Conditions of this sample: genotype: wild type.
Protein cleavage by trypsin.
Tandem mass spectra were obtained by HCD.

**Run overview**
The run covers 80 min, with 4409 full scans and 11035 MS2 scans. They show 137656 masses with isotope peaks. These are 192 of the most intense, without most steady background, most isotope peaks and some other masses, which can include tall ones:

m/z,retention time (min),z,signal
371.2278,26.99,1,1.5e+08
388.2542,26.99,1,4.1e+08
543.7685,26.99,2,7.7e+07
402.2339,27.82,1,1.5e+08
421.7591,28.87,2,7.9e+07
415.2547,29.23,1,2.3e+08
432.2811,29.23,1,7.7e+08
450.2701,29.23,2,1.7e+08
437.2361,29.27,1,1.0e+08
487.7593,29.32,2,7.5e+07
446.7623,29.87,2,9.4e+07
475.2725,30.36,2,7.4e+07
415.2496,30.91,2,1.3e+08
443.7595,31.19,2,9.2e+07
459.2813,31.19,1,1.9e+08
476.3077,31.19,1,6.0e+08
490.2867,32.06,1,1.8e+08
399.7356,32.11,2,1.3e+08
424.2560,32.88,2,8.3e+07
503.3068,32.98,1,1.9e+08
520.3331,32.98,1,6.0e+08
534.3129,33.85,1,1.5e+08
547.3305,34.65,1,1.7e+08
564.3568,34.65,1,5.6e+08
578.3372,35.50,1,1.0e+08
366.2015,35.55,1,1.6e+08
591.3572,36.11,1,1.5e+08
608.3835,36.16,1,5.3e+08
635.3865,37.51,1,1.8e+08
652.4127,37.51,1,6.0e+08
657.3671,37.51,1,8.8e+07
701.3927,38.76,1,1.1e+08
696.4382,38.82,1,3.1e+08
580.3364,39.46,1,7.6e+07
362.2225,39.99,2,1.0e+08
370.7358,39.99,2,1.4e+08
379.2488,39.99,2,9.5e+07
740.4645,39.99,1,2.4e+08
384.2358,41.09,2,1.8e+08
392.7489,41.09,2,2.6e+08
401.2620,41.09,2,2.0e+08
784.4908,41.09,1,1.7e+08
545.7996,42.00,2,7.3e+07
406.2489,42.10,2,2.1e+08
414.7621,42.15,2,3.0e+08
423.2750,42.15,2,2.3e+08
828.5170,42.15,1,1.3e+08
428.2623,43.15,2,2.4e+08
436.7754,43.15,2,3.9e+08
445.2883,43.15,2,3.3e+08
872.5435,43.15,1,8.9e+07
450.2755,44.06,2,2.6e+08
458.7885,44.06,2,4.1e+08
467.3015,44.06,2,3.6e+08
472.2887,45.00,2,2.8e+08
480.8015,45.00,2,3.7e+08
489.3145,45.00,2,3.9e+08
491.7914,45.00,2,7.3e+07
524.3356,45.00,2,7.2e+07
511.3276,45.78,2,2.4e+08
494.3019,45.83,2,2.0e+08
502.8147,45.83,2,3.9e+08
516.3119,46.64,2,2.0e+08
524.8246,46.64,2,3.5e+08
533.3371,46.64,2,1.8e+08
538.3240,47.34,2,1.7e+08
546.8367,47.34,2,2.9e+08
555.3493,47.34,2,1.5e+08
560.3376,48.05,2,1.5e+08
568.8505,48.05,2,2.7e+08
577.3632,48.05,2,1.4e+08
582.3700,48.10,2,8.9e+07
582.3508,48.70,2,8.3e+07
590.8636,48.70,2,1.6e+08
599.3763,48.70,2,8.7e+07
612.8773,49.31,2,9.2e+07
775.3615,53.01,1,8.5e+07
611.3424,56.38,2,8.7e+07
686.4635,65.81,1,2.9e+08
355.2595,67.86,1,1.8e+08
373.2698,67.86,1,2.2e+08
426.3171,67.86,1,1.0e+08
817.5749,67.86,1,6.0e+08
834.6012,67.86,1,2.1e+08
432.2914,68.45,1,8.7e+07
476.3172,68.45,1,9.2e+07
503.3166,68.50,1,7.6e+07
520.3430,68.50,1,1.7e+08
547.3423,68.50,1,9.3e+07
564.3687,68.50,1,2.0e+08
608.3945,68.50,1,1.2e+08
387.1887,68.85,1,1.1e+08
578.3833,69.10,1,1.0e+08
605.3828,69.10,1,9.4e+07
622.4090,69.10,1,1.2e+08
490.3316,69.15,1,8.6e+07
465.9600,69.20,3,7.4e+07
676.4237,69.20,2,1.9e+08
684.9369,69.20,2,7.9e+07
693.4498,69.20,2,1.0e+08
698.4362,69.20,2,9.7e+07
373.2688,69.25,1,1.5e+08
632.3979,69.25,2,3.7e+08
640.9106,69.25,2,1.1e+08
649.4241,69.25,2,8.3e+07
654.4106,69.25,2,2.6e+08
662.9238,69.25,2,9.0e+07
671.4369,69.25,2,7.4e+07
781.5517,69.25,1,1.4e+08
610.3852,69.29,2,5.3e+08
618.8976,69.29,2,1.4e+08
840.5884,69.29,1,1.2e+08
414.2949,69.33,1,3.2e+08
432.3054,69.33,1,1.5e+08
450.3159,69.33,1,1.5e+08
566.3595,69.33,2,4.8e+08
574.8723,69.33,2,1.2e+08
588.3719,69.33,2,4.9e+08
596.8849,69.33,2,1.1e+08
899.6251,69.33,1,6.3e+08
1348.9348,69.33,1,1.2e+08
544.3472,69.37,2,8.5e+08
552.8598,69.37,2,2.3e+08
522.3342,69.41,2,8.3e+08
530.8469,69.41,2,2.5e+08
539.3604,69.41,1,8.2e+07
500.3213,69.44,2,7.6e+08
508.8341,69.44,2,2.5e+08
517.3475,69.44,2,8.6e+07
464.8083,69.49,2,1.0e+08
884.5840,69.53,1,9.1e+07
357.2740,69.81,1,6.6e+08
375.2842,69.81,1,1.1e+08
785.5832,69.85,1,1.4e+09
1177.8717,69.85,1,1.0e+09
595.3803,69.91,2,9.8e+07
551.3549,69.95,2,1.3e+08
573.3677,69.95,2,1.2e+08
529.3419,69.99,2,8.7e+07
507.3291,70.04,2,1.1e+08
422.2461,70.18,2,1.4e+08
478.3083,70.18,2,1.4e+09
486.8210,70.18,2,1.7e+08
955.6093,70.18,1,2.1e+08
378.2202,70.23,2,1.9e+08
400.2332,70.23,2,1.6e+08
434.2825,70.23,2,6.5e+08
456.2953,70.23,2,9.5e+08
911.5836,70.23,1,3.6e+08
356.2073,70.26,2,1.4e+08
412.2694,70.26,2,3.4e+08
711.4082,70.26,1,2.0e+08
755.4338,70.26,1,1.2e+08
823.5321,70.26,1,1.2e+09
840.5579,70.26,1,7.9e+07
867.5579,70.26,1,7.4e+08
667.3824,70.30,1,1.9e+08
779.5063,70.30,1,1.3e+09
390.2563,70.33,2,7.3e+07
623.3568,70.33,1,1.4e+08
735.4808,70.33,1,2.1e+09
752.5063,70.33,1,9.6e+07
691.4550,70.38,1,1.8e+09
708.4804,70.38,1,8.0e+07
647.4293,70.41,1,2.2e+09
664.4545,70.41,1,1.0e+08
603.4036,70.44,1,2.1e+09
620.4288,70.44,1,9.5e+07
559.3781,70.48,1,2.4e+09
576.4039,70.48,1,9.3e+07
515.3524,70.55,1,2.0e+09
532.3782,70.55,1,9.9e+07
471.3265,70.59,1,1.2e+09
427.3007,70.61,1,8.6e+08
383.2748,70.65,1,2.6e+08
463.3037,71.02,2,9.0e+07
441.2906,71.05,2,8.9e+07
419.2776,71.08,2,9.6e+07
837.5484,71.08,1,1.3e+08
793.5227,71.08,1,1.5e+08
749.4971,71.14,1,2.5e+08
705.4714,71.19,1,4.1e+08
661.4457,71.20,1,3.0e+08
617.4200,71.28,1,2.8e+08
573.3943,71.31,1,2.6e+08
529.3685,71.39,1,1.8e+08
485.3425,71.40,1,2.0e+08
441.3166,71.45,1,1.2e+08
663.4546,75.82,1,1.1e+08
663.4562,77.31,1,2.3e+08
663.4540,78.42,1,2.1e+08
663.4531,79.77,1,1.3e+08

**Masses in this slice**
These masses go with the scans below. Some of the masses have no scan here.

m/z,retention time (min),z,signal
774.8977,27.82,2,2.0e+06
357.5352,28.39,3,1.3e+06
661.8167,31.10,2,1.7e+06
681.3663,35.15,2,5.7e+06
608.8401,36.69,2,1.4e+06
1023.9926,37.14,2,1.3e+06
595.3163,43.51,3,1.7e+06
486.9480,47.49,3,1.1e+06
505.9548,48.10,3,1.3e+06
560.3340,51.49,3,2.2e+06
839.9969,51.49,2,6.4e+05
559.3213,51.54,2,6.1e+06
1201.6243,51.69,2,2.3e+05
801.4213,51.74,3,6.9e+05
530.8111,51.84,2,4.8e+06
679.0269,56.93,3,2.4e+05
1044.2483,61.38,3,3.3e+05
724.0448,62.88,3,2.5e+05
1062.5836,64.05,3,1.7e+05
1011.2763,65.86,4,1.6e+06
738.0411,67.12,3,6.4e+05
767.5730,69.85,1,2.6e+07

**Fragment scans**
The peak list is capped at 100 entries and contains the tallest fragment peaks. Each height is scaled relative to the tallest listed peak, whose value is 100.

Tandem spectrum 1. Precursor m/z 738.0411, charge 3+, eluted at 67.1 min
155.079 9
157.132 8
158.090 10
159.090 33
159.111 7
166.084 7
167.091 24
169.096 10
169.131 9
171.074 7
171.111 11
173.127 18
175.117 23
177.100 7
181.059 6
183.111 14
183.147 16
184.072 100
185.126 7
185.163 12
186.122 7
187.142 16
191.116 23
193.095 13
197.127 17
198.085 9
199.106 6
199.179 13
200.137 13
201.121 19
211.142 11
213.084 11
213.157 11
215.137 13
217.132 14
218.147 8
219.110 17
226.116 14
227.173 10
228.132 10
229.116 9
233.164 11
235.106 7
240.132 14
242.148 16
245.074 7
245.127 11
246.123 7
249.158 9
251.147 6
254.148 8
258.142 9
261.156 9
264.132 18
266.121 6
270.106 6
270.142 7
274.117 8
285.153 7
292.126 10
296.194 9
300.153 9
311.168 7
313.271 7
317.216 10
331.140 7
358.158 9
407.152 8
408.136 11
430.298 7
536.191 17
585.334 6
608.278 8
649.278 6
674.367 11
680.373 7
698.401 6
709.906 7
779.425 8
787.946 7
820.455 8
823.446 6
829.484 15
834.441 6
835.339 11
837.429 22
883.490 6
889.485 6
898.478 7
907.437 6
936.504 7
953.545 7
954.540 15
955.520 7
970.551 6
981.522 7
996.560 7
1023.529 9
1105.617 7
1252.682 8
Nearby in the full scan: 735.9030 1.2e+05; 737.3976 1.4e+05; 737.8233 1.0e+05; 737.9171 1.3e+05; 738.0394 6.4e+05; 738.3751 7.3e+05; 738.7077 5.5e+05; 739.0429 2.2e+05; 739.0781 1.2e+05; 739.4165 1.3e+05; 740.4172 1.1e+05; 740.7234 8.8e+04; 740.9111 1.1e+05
Shortlist: {"[+57.0215]-SFDELGEIIQSVYEDLVAK": 0.75}
Peak labels:
y2	218.15
y3	317.22
y3++	159.11
y4	430.30
y6	674.37
y7	837.43
y8	936.50
y9	1023.53
b2	292.13
b3	407.15
b4	536.19
b5	649.28
b7	835.34
y2-H2O	200.14
y2-NH3	201.12
y12-H2O++	680.37
b2-H2O	274.12
a2	264.13

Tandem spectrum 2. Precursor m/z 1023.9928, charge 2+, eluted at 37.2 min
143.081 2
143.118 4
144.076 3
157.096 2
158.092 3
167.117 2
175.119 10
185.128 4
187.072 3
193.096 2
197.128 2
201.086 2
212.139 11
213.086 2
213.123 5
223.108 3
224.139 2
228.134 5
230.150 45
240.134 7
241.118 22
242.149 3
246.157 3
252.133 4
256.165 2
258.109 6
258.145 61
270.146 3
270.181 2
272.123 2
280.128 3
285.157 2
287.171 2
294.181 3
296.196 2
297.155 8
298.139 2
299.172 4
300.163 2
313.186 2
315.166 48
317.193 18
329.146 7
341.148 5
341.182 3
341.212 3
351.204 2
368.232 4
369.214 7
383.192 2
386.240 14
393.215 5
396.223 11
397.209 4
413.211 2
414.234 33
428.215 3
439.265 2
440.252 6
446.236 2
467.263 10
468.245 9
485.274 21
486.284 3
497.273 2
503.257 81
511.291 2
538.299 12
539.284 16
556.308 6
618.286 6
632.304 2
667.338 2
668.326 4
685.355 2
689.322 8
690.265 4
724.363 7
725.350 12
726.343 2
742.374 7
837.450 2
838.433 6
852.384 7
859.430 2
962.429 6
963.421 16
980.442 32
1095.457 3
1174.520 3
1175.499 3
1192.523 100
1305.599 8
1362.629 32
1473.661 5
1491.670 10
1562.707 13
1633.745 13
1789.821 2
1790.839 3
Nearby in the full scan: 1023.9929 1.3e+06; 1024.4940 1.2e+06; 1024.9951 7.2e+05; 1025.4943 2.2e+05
Shortlist: no confident match

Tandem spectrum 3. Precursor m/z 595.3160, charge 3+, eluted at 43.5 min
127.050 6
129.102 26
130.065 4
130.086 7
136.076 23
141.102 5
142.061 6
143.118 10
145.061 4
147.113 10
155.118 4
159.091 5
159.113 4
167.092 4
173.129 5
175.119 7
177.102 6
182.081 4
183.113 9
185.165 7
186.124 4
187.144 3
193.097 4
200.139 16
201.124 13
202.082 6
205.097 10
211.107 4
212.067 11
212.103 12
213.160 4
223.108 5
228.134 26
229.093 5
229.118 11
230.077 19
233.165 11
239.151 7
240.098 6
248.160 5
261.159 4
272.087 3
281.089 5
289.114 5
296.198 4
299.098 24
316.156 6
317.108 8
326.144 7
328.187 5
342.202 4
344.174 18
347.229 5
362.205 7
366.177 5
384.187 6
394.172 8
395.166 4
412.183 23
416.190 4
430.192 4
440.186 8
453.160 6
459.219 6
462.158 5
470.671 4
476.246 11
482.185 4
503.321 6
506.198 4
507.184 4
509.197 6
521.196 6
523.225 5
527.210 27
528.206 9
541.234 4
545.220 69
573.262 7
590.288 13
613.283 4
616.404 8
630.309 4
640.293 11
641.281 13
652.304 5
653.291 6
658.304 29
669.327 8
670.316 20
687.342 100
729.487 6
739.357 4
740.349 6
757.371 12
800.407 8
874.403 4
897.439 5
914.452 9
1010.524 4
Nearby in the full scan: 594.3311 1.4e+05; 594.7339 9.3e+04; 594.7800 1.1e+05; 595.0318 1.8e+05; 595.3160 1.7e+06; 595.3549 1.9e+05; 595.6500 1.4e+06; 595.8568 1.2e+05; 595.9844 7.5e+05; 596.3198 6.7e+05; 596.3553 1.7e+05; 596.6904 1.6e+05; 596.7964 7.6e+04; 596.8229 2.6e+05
Shortlist: {"[+57.0215]-DGSIDLVINLPNNNTK": 0.70}
Peak labels:
y1	147.11
y2	248.16
y3	362.21
y4	476.25
y5	590.29
y6	687.34
y6++	344.17
b2	230.08
b3	317.11
b4	430.19
b5	545.22
b6	658.30
b7	757.37
y1-H2O	129.10
y1-NH3	130.09
y4-NH3	459.22
y5-NH3	573.26
y6-H2O	669.33
y6-NH3	670.32
y8-NH3	897.44
y9-NH3	1010.52
b2-H2O	212.07
b3-H2O	299.10
b4-H2O	412.18
b5-H2O	527.21
b6-H2O	640.29
b7-H2O	739.36
a1	145.06
a2	202.08
a3	289.11
a6	630.31
SI-CO internal	173.13
SI-H2O internal	183.11
LV-CO internal	185.17
IN-CO internal	200.14
SI internal	201.12
PN internal	212.10
LV internal	213.16
IN internal	228.13
NN internal	229.09
ID internal	229.12
PNN internal	326.14
DLV internal	328.19
IDL internal	342.20
PNNN internal	440.19
PNNNT internal	541.23

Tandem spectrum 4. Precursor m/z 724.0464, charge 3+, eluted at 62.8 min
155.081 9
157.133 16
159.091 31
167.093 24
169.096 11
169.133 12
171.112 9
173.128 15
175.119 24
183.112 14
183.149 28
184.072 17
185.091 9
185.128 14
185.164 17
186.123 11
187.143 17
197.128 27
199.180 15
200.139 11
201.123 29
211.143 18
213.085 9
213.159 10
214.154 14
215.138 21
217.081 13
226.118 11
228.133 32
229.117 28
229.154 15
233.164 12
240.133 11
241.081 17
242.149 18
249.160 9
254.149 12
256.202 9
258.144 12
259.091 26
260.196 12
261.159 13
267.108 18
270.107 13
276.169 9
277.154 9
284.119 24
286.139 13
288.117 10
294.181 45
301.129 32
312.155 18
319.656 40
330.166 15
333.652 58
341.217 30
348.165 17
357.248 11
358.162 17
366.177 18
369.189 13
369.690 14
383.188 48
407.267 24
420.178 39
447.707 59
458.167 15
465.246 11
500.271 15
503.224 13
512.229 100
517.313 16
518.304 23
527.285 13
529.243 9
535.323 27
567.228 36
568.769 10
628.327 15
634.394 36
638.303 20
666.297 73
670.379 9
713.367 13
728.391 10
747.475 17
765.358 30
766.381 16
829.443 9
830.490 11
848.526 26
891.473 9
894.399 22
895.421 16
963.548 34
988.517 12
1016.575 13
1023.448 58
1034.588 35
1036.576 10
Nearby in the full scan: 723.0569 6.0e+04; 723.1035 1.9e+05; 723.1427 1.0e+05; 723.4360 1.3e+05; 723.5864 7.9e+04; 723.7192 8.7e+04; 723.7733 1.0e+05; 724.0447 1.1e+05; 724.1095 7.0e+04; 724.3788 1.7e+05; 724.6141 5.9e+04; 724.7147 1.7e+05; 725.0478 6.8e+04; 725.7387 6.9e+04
Shortlist: {"HYHEVVEEIADTLVQIFK": 0.99}
Peak labels:
y2	294.18
y3	407.27
y4	535.32
y5	634.39
y6	747.48
y7	848.53
y8	963.55
y9	1034.59
b2	301.13
b4	567.23
b4++	284.12
b5	666.30
b5++	333.65
b6	765.36
b6++	383.19
b7	894.40
b7++	447.71
b8	1023.45
b8++	512.23
b9++	568.77
y2-H2O	276.17
y2-NH3	277.15
y4-H2O	517.31
y4-NH3	518.30
y9-H2O	1016.58
b3-H2O	420.18
b8-H2O++	503.22
a5	638.30
IA-CO internal	157.13
IA internal	185.13
LV-CO internal	185.16
TL-CO internal	187.14
TL-H2O internal	197.13
VQ-CO internal	200.14
EV-CO internal	201.12
LV internal	213.16
QI-CO internal	214.15
TL internal	215.14
DT internal	217.08
VQ internal	228.13
EV internal	229.12
IF-CO internal	233.16
EE-H2O internal	241.08
QI internal	242.15
EE internal	259.09
IF internal	261.16
HE internal	267.11
ADT-H2O internal	270.11
ADT internal	288.12
DTL-H2O internal	312.16
DTL internal	330.17
LVQ internal	341.22
HEV-H2O internal	348.17
VEE internal	358.16
HEV internal	366.18
HEVV internal	465.25
YHEV internal	529.24

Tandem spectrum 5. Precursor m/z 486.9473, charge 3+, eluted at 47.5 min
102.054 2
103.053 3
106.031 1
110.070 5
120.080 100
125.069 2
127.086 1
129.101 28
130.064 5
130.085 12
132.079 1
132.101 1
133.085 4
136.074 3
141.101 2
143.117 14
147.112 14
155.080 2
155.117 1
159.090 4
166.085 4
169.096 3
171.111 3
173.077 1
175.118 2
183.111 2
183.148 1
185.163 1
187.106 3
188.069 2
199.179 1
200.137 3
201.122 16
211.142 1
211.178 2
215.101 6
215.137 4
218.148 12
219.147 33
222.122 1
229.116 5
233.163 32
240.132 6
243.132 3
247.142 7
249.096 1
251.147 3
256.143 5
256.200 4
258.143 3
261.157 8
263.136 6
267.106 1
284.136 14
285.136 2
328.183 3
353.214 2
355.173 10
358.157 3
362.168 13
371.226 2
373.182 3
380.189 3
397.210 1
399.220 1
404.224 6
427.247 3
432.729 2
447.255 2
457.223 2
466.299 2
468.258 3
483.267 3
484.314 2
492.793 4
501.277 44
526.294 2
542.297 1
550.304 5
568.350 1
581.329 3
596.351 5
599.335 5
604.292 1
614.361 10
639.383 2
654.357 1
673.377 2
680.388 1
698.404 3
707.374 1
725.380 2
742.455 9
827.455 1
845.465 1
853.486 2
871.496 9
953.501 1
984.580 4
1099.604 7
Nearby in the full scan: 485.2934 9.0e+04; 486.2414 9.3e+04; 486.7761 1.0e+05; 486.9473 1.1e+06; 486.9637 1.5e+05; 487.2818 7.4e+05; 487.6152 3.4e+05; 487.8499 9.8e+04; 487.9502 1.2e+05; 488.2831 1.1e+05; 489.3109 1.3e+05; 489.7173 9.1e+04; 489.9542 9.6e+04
Shortlist: {"IFVDIEKLPWAK": 0.99}
Peak labels:
y1	147.11
y2	218.15
y3	404.22
y4	501.28
y5	614.36
y6	742.46
y7	871.50
y8	984.58
y8++	492.79
y9	1099.60
y9++	550.30
y11++	673.38
b2	261.16
b7	845.47
y1-H2O	129.10
y1-NH3	130.09
y2-H2O	200.14
y2-NH3	201.12
y4-H2O	483.27
y7-H2O	853.49
y7-H2O++	427.25
b7-H2O	827.46
a2	233.16
LP-CO internal	183.15
VD-CO internal	187.11
LP internal	211.14
VD internal	215.10
IE-CO internal	215.14
FV-CO internal	219.15
DI internal	229.12
EK-H2O internal	240.13
IE internal	243.13
FV internal	247.14
PW-CO internal	256.14
EK internal	258.14
PW internal	284.14
VDI internal	328.18
IEK-H2O internal	353.21
PWA internal	355.17
DIE internal	358.16
FVD internal	362.17
IEK internal	371.23
VDIE internal	457.22
LPWA internal	468.26
immonium E	102.05
immonium F	120.08
immonium W	159.09

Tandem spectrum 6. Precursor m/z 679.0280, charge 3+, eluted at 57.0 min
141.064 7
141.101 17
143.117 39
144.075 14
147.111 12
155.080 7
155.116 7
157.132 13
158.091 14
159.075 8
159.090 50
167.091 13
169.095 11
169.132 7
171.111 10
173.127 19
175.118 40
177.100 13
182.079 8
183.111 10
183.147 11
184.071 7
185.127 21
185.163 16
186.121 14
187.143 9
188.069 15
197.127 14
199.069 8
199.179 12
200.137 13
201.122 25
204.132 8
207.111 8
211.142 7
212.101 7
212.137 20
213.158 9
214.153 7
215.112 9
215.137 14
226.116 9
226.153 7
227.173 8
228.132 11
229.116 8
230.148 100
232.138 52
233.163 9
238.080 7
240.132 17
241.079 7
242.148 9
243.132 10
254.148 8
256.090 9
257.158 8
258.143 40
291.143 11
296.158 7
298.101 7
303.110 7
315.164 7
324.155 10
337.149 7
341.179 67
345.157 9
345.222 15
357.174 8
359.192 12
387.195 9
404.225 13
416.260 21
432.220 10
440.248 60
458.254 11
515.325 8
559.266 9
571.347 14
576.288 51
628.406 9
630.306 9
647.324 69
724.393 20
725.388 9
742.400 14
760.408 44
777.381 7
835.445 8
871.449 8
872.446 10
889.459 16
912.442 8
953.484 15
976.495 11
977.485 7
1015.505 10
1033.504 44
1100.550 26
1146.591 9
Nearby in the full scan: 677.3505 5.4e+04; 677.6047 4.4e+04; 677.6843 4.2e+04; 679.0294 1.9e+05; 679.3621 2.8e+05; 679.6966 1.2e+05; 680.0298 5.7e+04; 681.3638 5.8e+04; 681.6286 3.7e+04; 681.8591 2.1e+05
Shortlist: {"[+57.0215]-SITVIGGGFLGSELAC[+57.0215]ALGR": 0.75}
Peak labels:
y1	175.12
y2	232.14
y3	345.22
y4	416.26
y5	576.29
y6	647.32
y7	760.41
y8	889.46
y10	1033.50
y11	1146.59
b2	258.14
b3	359.19
b4	458.25
b5	571.35
b8	742.40
y1-NH3	158.09
y2-NH3	215.11
y5-NH3	559.27
y6-NH3	630.31
y8-H2O	871.45
y10-H2O	1015.51
b2-H2O	240.13
b3-H2O	341.18
b4-H2O	440.25
b8-H2O	724.39
a2	230.15
IG-CO internal	143.12
LA-CO internal	157.13
IG internal	171.11
TV-CO internal	173.13
TV-H2O internal	183.11
LA internal	185.13
VI-CO internal	185.16
IT-CO internal	187.14
IT-H2O internal	197.13
TV internal	201.12
VI internal	213.16
IT internal	215.14
IGG internal	228.13
ALG internal	242.15
EL internal	243.13
AC[+57.0215]A internal	303.11
LAC[+57.0215] internal	345.16

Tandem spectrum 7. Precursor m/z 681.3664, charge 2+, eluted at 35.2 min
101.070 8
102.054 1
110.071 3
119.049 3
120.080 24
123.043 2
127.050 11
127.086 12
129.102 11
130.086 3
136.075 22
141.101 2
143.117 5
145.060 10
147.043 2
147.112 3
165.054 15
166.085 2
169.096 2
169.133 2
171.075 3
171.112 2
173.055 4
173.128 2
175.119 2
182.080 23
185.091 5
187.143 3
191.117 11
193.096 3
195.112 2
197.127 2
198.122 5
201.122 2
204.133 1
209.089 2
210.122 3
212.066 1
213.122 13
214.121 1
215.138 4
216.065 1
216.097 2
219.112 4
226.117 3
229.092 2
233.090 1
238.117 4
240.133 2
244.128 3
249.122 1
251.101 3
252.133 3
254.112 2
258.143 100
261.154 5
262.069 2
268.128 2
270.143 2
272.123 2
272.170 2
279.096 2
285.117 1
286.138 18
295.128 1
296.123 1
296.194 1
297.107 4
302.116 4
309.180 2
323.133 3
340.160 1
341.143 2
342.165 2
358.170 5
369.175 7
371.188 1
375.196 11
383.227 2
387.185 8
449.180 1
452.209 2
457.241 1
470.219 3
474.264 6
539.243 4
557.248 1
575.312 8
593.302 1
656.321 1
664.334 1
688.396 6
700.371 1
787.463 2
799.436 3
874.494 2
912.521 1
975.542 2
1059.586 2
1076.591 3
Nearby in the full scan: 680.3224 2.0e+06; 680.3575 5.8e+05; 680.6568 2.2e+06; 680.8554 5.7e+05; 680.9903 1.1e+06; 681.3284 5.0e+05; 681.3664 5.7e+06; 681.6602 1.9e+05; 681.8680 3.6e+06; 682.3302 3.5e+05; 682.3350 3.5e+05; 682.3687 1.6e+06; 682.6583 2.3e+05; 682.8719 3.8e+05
Shortlist: {"[+57.0215]-DITTSVLTVNNK": 0.85}
Peak labels:
y1	147.11
y2	261.15
y3	375.20
y4	474.26
y5	575.31
y6	688.40
y7	787.46
y8	874.49
y9	975.54
y10	1076.59
b1	173.06
b2	286.14
b3	387.19
y1-H2O	129.10
y1-NH3	130.09
y2-NH3	244.13
y3-NH3	358.17
y4-NH3	457.24
b2-H2O	268.13
b3-H2O	369.18
b4-H2O	470.22
b5-H2O	557.25
b6-H2O	656.32
a1	145.06
a2	258.14
TV-CO internal	173.13
IT-CO internal	187.14
IT-H2O internal	197.13
TV internal	201.12
IT internal	215.14
NN internal	229.09

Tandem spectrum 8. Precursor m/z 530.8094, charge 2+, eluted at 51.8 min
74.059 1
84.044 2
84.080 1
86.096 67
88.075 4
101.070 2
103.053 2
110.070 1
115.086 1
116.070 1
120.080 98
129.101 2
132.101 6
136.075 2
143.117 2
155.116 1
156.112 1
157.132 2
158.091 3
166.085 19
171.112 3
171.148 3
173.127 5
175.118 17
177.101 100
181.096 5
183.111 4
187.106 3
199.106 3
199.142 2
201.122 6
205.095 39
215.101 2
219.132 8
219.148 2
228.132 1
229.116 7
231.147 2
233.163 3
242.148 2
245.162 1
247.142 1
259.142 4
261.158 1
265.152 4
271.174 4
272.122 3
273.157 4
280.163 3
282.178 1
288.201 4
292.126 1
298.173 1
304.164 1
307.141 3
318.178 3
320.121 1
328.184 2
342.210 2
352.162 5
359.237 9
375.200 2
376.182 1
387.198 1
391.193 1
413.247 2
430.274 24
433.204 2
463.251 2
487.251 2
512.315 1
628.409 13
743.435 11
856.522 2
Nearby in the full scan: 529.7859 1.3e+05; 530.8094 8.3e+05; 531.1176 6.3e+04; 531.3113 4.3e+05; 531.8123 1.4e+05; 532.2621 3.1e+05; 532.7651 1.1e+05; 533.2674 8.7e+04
Shortlist: {"GFLDVVAALR": 0.99}
Peak labels:
y1	175.12
y2	288.20
y3	359.24
y4	430.27
y6	628.41
y7	743.44
y8	856.52
b2	205.10
b3	318.18
b4	433.20
y1-NH3	158.09
y2-NH3	271.17
y3-NH3	342.21
y4-NH3	413.25
y5-NH3	512.32
a2	177.10
VA-CO internal	143.12
VA internal	171.11
VV-CO internal	171.15
DV-CO internal	187.11
VV internal	199.14
LD-CO internal	201.12
DV internal	215.10
LD internal	229.12
FL-CO internal	233.16
VAA internal	242.15
FL internal	261.16
LDV internal	328.18
FLD internal	376.18
immonium L/I	86.10
immonium F	120.08

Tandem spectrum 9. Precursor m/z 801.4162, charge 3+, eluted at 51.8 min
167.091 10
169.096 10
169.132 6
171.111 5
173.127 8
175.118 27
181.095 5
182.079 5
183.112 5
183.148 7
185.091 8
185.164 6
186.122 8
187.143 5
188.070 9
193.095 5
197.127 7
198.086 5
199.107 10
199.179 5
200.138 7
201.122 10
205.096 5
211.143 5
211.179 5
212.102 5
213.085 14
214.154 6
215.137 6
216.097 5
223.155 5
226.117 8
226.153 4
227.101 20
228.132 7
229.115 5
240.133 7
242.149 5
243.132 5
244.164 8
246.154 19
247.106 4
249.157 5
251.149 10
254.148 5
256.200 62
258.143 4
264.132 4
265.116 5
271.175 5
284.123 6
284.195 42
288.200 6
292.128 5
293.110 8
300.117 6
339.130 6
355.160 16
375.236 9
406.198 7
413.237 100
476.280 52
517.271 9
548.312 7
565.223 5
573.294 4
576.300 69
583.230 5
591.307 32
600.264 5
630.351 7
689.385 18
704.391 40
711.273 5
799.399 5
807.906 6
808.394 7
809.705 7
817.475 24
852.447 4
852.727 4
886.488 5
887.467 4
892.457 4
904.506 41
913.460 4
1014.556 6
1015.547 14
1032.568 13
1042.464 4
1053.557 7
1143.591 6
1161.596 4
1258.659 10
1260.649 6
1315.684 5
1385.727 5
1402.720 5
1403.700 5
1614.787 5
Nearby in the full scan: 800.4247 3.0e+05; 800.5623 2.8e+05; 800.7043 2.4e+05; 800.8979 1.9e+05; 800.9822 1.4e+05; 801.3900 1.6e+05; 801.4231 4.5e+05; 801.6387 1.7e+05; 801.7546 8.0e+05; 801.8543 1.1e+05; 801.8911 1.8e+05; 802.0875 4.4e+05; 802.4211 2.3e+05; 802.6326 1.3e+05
Shortlist: {"[+57.0215]-IIEYLVPDSGPEQSLLDTSLR": 0.90}
Peak labels:
y1	175.12
y2	288.20
y3	375.24
y4	476.28
y5	591.31
y6	704.39
y7	817.48
y8	904.51
y9	1032.57
y10	1161.60
y11	1258.66
y12	1315.68
y13	1402.72
y15	1614.79
y15++	807.91
b1	171.11
b2	284.20
b3	413.24
b4	576.30
b5	689.39
y2-NH3	271.18
y5-H2O	573.29
y8-H2O	886.49
y9-H2O	1014.56
y9-NH3	1015.55
y10-H2O	1143.59
a2	256.20
VP-CO internal	169.13
SL-CO internal	173.13
SL-H2O internal	183.11
PD-CO internal	185.09
VP internal	197.13
QS-H2O internal	198.09
PE-CO internal	199.11
SL internal	201.12
PD internal	213.09
IE-CO internal	215.14
QS internal	216.10
PE internal	227.10
IE internal	243.13
EY-CO internal	265.12
GPE internal	284.12
EY internal	293.11
PDS internal	300.12
PEQ internal	355.16
IEY internal	406.20
PDSGPE internal	583.23

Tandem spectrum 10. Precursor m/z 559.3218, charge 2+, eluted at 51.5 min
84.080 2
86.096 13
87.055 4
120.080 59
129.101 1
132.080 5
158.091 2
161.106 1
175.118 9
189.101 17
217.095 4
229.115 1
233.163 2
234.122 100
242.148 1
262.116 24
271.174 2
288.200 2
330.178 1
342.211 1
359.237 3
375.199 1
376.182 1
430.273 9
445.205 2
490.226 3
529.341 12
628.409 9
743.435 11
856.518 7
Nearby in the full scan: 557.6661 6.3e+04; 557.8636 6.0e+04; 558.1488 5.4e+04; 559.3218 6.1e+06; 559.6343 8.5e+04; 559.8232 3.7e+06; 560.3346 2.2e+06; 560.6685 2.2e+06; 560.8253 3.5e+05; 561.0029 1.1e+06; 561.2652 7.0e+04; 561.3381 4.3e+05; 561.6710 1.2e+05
Compared with scan 8, this peptide measures about 57.02 Da heavier. The peaks in common include that scan's y1, y2, y3, y4, y6, y7 and y8. Shifted by that mass: that scan's b2 to 262.12, b3 to 375.20, b4 to 490.23.
Shortlist: {"[+57.0215]-GFLDVVAALR": 0.70}
Peak labels:
y1	175.12
y2	288.20
y3	359.24
y4	430.27
y5	529.34
y6	628.41
y7	743.44
y8	856.52
b2	262.12
b3	375.20
b4	490.23
y1-NH3	158.09
y2-NH3	271.17
y3-NH3	342.21
a1	87.06
a2	234.12
LD internal	229.12
VAA internal	242.15
FLD internal	376.18
immonium L/I	86.10
immonium F	120.08

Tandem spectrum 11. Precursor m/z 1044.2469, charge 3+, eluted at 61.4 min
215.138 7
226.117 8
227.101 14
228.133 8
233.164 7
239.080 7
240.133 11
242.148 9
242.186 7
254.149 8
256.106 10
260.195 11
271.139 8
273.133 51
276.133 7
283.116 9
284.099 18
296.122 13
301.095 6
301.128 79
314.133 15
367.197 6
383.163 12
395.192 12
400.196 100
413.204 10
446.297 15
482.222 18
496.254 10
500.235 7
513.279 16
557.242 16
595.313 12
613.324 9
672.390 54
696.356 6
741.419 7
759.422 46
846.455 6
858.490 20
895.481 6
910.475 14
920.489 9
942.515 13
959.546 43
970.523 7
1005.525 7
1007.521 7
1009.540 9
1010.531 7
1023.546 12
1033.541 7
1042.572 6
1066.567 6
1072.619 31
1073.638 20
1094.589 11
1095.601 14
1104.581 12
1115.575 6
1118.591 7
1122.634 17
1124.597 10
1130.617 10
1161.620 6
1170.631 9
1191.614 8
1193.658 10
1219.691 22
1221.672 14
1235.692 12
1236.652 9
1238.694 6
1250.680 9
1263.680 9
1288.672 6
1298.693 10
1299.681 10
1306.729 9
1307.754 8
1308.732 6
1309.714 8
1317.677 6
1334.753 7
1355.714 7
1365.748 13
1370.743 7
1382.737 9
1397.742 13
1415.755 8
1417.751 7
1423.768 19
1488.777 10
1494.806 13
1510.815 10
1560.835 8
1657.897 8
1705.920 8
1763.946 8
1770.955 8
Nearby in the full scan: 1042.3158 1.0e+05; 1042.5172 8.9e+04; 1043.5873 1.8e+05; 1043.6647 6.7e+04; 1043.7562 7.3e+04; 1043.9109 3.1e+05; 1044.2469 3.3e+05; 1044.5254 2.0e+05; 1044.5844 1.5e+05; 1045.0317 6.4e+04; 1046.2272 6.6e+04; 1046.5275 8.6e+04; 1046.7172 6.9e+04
Shortlist: {"NWVLVEKARVYYIAGFFLTVSPESVLK via the M+2 peak": 0.99}
Peak labels:
y2	260.20
y4	446.30
y6	672.39
y7	759.42
y8	858.49
y10	1072.62
y11	1219.69
y13	1423.77
y14	1494.81
y16	1770.96
y20++	1130.62
b2	301.13
b3	400.20
b4	513.28
b14	1705.92
y2-H2O	242.19
y4-NH3++	215.14
y9-NH3	942.52
y22-NH3++	1250.68
b2-H2O	283.12
b2-NH3	284.10
b4-NH3	496.25
a2	273.13
PE internal	227.10
IAG internal	242.15
AGF internal	276.13
SPE-H2O internal	296.12
SPE internal	314.13
VSPE internal	413.20

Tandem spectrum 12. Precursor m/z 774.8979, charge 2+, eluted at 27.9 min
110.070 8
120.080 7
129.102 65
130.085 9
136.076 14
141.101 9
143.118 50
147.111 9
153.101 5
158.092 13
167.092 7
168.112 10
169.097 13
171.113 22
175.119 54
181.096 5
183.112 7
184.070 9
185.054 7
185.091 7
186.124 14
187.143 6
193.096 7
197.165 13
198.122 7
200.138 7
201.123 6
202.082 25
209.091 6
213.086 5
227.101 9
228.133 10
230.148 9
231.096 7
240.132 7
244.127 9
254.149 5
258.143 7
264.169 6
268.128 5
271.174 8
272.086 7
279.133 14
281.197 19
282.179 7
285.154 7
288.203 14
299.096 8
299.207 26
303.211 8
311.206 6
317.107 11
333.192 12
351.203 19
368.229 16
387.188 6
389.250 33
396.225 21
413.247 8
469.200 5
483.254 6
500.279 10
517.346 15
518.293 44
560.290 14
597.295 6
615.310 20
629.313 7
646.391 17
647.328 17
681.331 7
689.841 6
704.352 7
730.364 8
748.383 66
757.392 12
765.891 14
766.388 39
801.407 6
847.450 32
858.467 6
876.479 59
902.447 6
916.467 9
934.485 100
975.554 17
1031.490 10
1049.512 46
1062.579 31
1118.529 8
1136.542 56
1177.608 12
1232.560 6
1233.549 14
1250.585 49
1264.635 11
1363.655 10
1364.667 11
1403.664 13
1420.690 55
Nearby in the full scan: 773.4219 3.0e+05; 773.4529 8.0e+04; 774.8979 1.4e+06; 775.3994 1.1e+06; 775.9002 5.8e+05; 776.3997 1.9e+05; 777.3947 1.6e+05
Shortlist: {"KGLNSDSVTEETLR": 0.99}
Peak labels:
y1	175.12
y2	288.20
y3	389.25
y4	518.29
y5	647.33
y6	748.38
y7	847.45
y8	934.49
y9	1049.51
y10	1136.54
y11	1250.59
y12	1363.66
y13	1420.69
b2	186.12
b3	299.21
b4	413.25
b5	500.28
b6	615.31
b8	801.41
b9	902.45
b10	1031.49
y1-NH3	158.09
y2-NH3	271.17
y6-H2O	730.36
y8-H2O	916.47
y10-H2O	1118.53
y11-H2O	1232.56
y11-NH3	1233.55
y13-NH3	1403.66
b2-H2O	168.11
b2-NH3	169.10
b3-H2O	281.20
b3-NH3	282.18
b4-NH3	396.23
b5-NH3	483.25
b6-H2O	597.30
parent-H2O++	765.89
parent-NH3++	766.39
GL-CO internal	143.12
GL internal	171.11
VT-H2O internal	183.11
NS-H2O internal	184.07
LN-CO internal	200.14
VT internal	201.12
NS internal	202.08
TE-H2O internal	213.09
LN internal	228.13
TE internal	231.10
GLN internal	285.15
NSD-H2O internal	299.10
NSD internal	317.11
y12 13C	1364.67

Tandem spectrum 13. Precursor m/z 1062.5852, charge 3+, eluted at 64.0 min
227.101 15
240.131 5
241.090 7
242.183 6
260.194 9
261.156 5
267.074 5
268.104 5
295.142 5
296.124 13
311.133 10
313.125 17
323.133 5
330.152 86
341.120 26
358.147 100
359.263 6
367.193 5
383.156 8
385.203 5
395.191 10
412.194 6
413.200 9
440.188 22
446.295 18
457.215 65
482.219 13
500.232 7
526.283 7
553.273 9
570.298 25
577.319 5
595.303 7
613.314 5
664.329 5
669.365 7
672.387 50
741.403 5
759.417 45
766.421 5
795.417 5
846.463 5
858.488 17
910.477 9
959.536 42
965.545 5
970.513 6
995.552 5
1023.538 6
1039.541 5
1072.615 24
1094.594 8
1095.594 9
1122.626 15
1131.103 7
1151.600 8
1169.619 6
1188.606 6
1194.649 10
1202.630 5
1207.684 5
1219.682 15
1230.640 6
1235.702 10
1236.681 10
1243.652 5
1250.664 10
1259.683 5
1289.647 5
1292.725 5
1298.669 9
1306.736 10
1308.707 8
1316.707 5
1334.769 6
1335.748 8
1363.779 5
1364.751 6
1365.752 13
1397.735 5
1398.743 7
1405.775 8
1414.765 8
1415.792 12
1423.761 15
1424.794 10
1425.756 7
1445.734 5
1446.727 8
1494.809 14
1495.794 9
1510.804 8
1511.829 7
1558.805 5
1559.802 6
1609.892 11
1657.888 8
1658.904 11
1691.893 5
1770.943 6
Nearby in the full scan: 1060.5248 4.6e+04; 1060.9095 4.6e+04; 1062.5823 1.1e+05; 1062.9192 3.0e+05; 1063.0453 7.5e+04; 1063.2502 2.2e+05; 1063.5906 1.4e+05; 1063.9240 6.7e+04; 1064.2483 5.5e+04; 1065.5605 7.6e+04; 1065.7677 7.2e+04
Shortlist: {"[+57.0215]-NWVLVEKARVYYIAGFFLTVSPESVLK": 0.60}
Peak labels:
y2	260.19
y3	359.26
y4	446.30
y6	672.39
y7	759.42
y8	858.49
y9	959.54
y10	1072.62
y11	1219.68
y13	1423.76
y14	1494.81
y16	1770.94
y21++	1194.65
y23++	1308.71
y25++	1414.77
b2	358.15
b3	457.22
b4	570.30
b5	669.37
b9++	577.32
b11	1415.79
b13	1691.89
b13++	846.46
b15++	910.48
y2-H2O	242.18
y7-H2O	741.40
y13-H2O	1405.78
y22-NH3++	1250.66
b2-NH3	341.12
b3-NH3	440.19
b4-NH3	553.27
b10-NH3	1235.70
b11-H2O	1397.74
b11-NH3	1398.74
a2	330.15
PE internal	227.10
FL internal	261.16
FF internal	295.14
TVSP internal	385.20
VSPE internal	413.20
PESVL internal	526.28

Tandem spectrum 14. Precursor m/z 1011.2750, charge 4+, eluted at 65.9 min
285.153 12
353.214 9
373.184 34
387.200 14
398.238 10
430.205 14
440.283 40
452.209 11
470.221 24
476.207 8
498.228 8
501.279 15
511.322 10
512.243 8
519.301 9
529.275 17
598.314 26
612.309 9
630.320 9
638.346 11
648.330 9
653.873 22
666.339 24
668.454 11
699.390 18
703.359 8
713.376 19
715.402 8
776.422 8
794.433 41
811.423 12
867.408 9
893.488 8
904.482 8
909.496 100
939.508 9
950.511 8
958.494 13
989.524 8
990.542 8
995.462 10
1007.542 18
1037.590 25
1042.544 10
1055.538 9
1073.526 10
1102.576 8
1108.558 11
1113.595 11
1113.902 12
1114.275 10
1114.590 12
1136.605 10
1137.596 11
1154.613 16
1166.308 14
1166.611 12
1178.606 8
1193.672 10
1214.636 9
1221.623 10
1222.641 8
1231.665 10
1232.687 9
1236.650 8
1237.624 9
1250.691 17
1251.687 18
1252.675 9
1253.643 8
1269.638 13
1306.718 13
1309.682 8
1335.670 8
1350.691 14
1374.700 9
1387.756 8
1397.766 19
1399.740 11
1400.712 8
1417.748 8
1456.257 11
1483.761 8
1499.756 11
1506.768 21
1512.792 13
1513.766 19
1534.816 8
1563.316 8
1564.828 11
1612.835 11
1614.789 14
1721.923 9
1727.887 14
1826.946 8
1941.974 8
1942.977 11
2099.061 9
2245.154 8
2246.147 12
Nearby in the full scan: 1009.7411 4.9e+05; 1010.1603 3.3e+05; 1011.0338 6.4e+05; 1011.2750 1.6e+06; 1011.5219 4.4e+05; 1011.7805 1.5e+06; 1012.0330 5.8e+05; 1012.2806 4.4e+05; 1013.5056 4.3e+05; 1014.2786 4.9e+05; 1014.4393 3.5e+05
Shortlist: {"SSPQFGVTLLTYELLQ[+0.9840]RWFYVDFGGVKPVGSEPVPK": 0.75}
Peak labels:
y4	440.28
y7	713.38
y9	909.50
y10	1037.59
y10++	519.30
y12	1193.67
y13	1250.69
y14	1397.77
y14++	699.39
y15	1512.79
y19+++	703.36
y22++	1253.64
y24++	1374.70
y25++	1456.26
y26++	1506.77
y27++	1563.32
y27+++	1042.54
y29+++	1113.90
y6-H2O	638.35
y8-H2O	794.43
y13-H2O	1232.69
y20-H2O	2246.15
b11-H2O	1113.60
b11-NH3	1114.59
PQF internal	373.18
PQFG internal	430.21
PVGSE internal	470.22
PQFGV internal	529.28
PQFGVT internal	630.32
y13 13C	1251.69

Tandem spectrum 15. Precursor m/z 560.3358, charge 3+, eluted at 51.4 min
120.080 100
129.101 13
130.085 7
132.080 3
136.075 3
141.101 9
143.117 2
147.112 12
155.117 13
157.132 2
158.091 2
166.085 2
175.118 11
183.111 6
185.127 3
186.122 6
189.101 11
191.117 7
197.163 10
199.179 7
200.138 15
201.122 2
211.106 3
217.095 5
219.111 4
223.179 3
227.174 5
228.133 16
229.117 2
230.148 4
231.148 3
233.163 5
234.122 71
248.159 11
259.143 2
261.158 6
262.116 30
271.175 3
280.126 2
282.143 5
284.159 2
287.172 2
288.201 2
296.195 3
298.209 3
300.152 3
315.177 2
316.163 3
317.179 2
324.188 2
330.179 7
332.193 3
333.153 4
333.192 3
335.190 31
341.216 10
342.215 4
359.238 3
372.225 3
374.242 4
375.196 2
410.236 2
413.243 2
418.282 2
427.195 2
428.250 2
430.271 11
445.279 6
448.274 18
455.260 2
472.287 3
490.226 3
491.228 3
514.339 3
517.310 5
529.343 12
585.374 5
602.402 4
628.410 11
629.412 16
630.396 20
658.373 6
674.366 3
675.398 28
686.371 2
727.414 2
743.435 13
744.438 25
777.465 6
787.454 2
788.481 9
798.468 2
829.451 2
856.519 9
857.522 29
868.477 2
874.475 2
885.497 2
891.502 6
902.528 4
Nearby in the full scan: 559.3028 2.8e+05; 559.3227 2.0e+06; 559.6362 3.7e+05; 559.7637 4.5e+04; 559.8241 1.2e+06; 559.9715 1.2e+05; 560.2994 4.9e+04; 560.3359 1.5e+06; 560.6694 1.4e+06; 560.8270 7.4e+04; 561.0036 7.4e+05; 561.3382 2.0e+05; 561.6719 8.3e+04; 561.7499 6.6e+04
Shortlist: {"[+57.0215]-KFLIAFNINLLSTK": 0.85}
Peak labels:
y1	147.11
y2	248.16
y3	335.19
y4	448.27
y6	675.40
y7	788.48
y8	902.53
b1	186.12
b2	333.19
b5	630.40
b6	777.47
b7	891.50
y1-H2O	129.10
y1-NH3	130.09
y2-H2O	230.15
y3-H2O	317.18
y6-NH3	658.37
y8-NH3	885.50
b2-H2O	315.18
b2-NH3	316.16
b2-H2O++	158.09
b4-H2O++	271.18
b7-NH3	874.48
a3	418.28
a5	602.40
LIA internal	298.21
IAF internal	332.19
AFN internal	333.15
INL internal	341.22
FLI internal	374.24
NLLS internal	428.25
FLIA internal	445.28
NINL internal	455.26
immonium F	120.08

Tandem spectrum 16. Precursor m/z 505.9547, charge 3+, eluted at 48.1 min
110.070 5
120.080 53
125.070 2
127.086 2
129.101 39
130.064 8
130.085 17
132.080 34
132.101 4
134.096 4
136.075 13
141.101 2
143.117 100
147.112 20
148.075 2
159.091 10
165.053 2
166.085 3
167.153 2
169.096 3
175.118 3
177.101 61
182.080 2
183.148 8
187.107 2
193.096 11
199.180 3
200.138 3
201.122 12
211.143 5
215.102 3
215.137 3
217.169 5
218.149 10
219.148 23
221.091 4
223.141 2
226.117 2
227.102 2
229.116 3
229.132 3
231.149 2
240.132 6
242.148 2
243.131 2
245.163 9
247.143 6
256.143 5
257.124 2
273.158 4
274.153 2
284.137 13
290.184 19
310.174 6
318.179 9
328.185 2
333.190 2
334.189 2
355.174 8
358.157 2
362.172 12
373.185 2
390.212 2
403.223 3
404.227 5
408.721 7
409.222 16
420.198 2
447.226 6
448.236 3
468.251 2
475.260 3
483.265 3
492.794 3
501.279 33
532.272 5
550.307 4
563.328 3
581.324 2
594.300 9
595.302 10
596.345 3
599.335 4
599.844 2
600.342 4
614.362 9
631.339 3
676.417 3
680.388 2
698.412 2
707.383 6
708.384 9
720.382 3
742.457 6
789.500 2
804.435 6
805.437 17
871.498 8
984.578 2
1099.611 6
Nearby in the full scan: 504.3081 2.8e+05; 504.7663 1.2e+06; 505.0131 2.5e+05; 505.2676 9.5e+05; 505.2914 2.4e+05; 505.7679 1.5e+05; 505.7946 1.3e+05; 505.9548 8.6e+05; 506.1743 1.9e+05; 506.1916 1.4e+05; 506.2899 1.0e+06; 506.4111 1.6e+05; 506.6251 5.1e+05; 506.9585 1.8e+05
Compared with scan 5, this peptide measures about 57.02 Da heavier. Recurring here: scan 5's y4, y5, y6, y7, y8, y8++, y9 and y9++. Moved by the same mass: that scan's b2 to 318.18.
Shortlist: {"[+57.0215]-IFVDIEKLPWAK": 0.70}
Peak labels:
y1	147.11
y2	218.15
y3	404.23
y4	501.28
y5	614.36
y6	742.46
y7	871.50
y8	984.58
y8++	492.79
y9	1099.61
y9++	550.31
y10++	599.84
b2	318.18
b4	532.27
y1-H2O	129.10
y1-NH3	130.09
y2-H2O	200.14
y2-NH3	201.12
y4-H2O	483.27
a1	143.12
a2	290.18
VDI internal	328.19
PWA internal	355.17
DIE internal	358.16
FVD internal	362.17
immonium F	120.08
immonium W	159.09

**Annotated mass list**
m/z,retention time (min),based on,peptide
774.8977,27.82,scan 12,KGLNSDSVTEETLR
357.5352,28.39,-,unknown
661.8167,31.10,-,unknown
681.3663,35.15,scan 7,[+57.0215]-DITTSVLTVNNK
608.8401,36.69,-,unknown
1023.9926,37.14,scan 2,unknown
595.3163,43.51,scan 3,[+57.0215]-DGSIDLVINLPNNNTK (uncertain)
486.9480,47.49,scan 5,IFVDIEKLPWAK
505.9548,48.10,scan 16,[+57.0215]-IFVDIEKLPWAK (uncertain)
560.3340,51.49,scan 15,[+57.0215]-KFLIAFNINLLSTK
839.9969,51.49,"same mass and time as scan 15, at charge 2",[+57.0215]-KFLIAFNINLLSTK
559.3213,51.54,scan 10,[+57.0215]-GFLDVVAALR (uncertain)
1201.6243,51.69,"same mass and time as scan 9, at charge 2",[+57.0215]-IIEYLVPDSGPEQSLLDTSLR
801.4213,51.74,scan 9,[+57.0215]-IIEYLVPDSGPEQSLLDTSLR
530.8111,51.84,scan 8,GFLDVVAALR
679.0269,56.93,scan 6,[+57.0215]-SITVIGGGFLGSELAC[+57.0215]ALGR (uncertain)
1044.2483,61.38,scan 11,NWVLVEKARVYYIAGFFLTVSPESVLK via the M+2 peak
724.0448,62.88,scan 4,HYHEVVEEIADTLVQIFK
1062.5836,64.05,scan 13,[+57.0215]-NWVLVEKARVYYIAGFFLTVSPESVLK (uncertain)
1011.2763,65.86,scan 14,SSPQFGVTLLTYELLQ[+0.9840]RWFYVDFGGVKPVGSEPVPK (uncertain)
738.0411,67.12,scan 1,[+57.0215]-SFDELGEIIQSVYEDLVAK (uncertain)
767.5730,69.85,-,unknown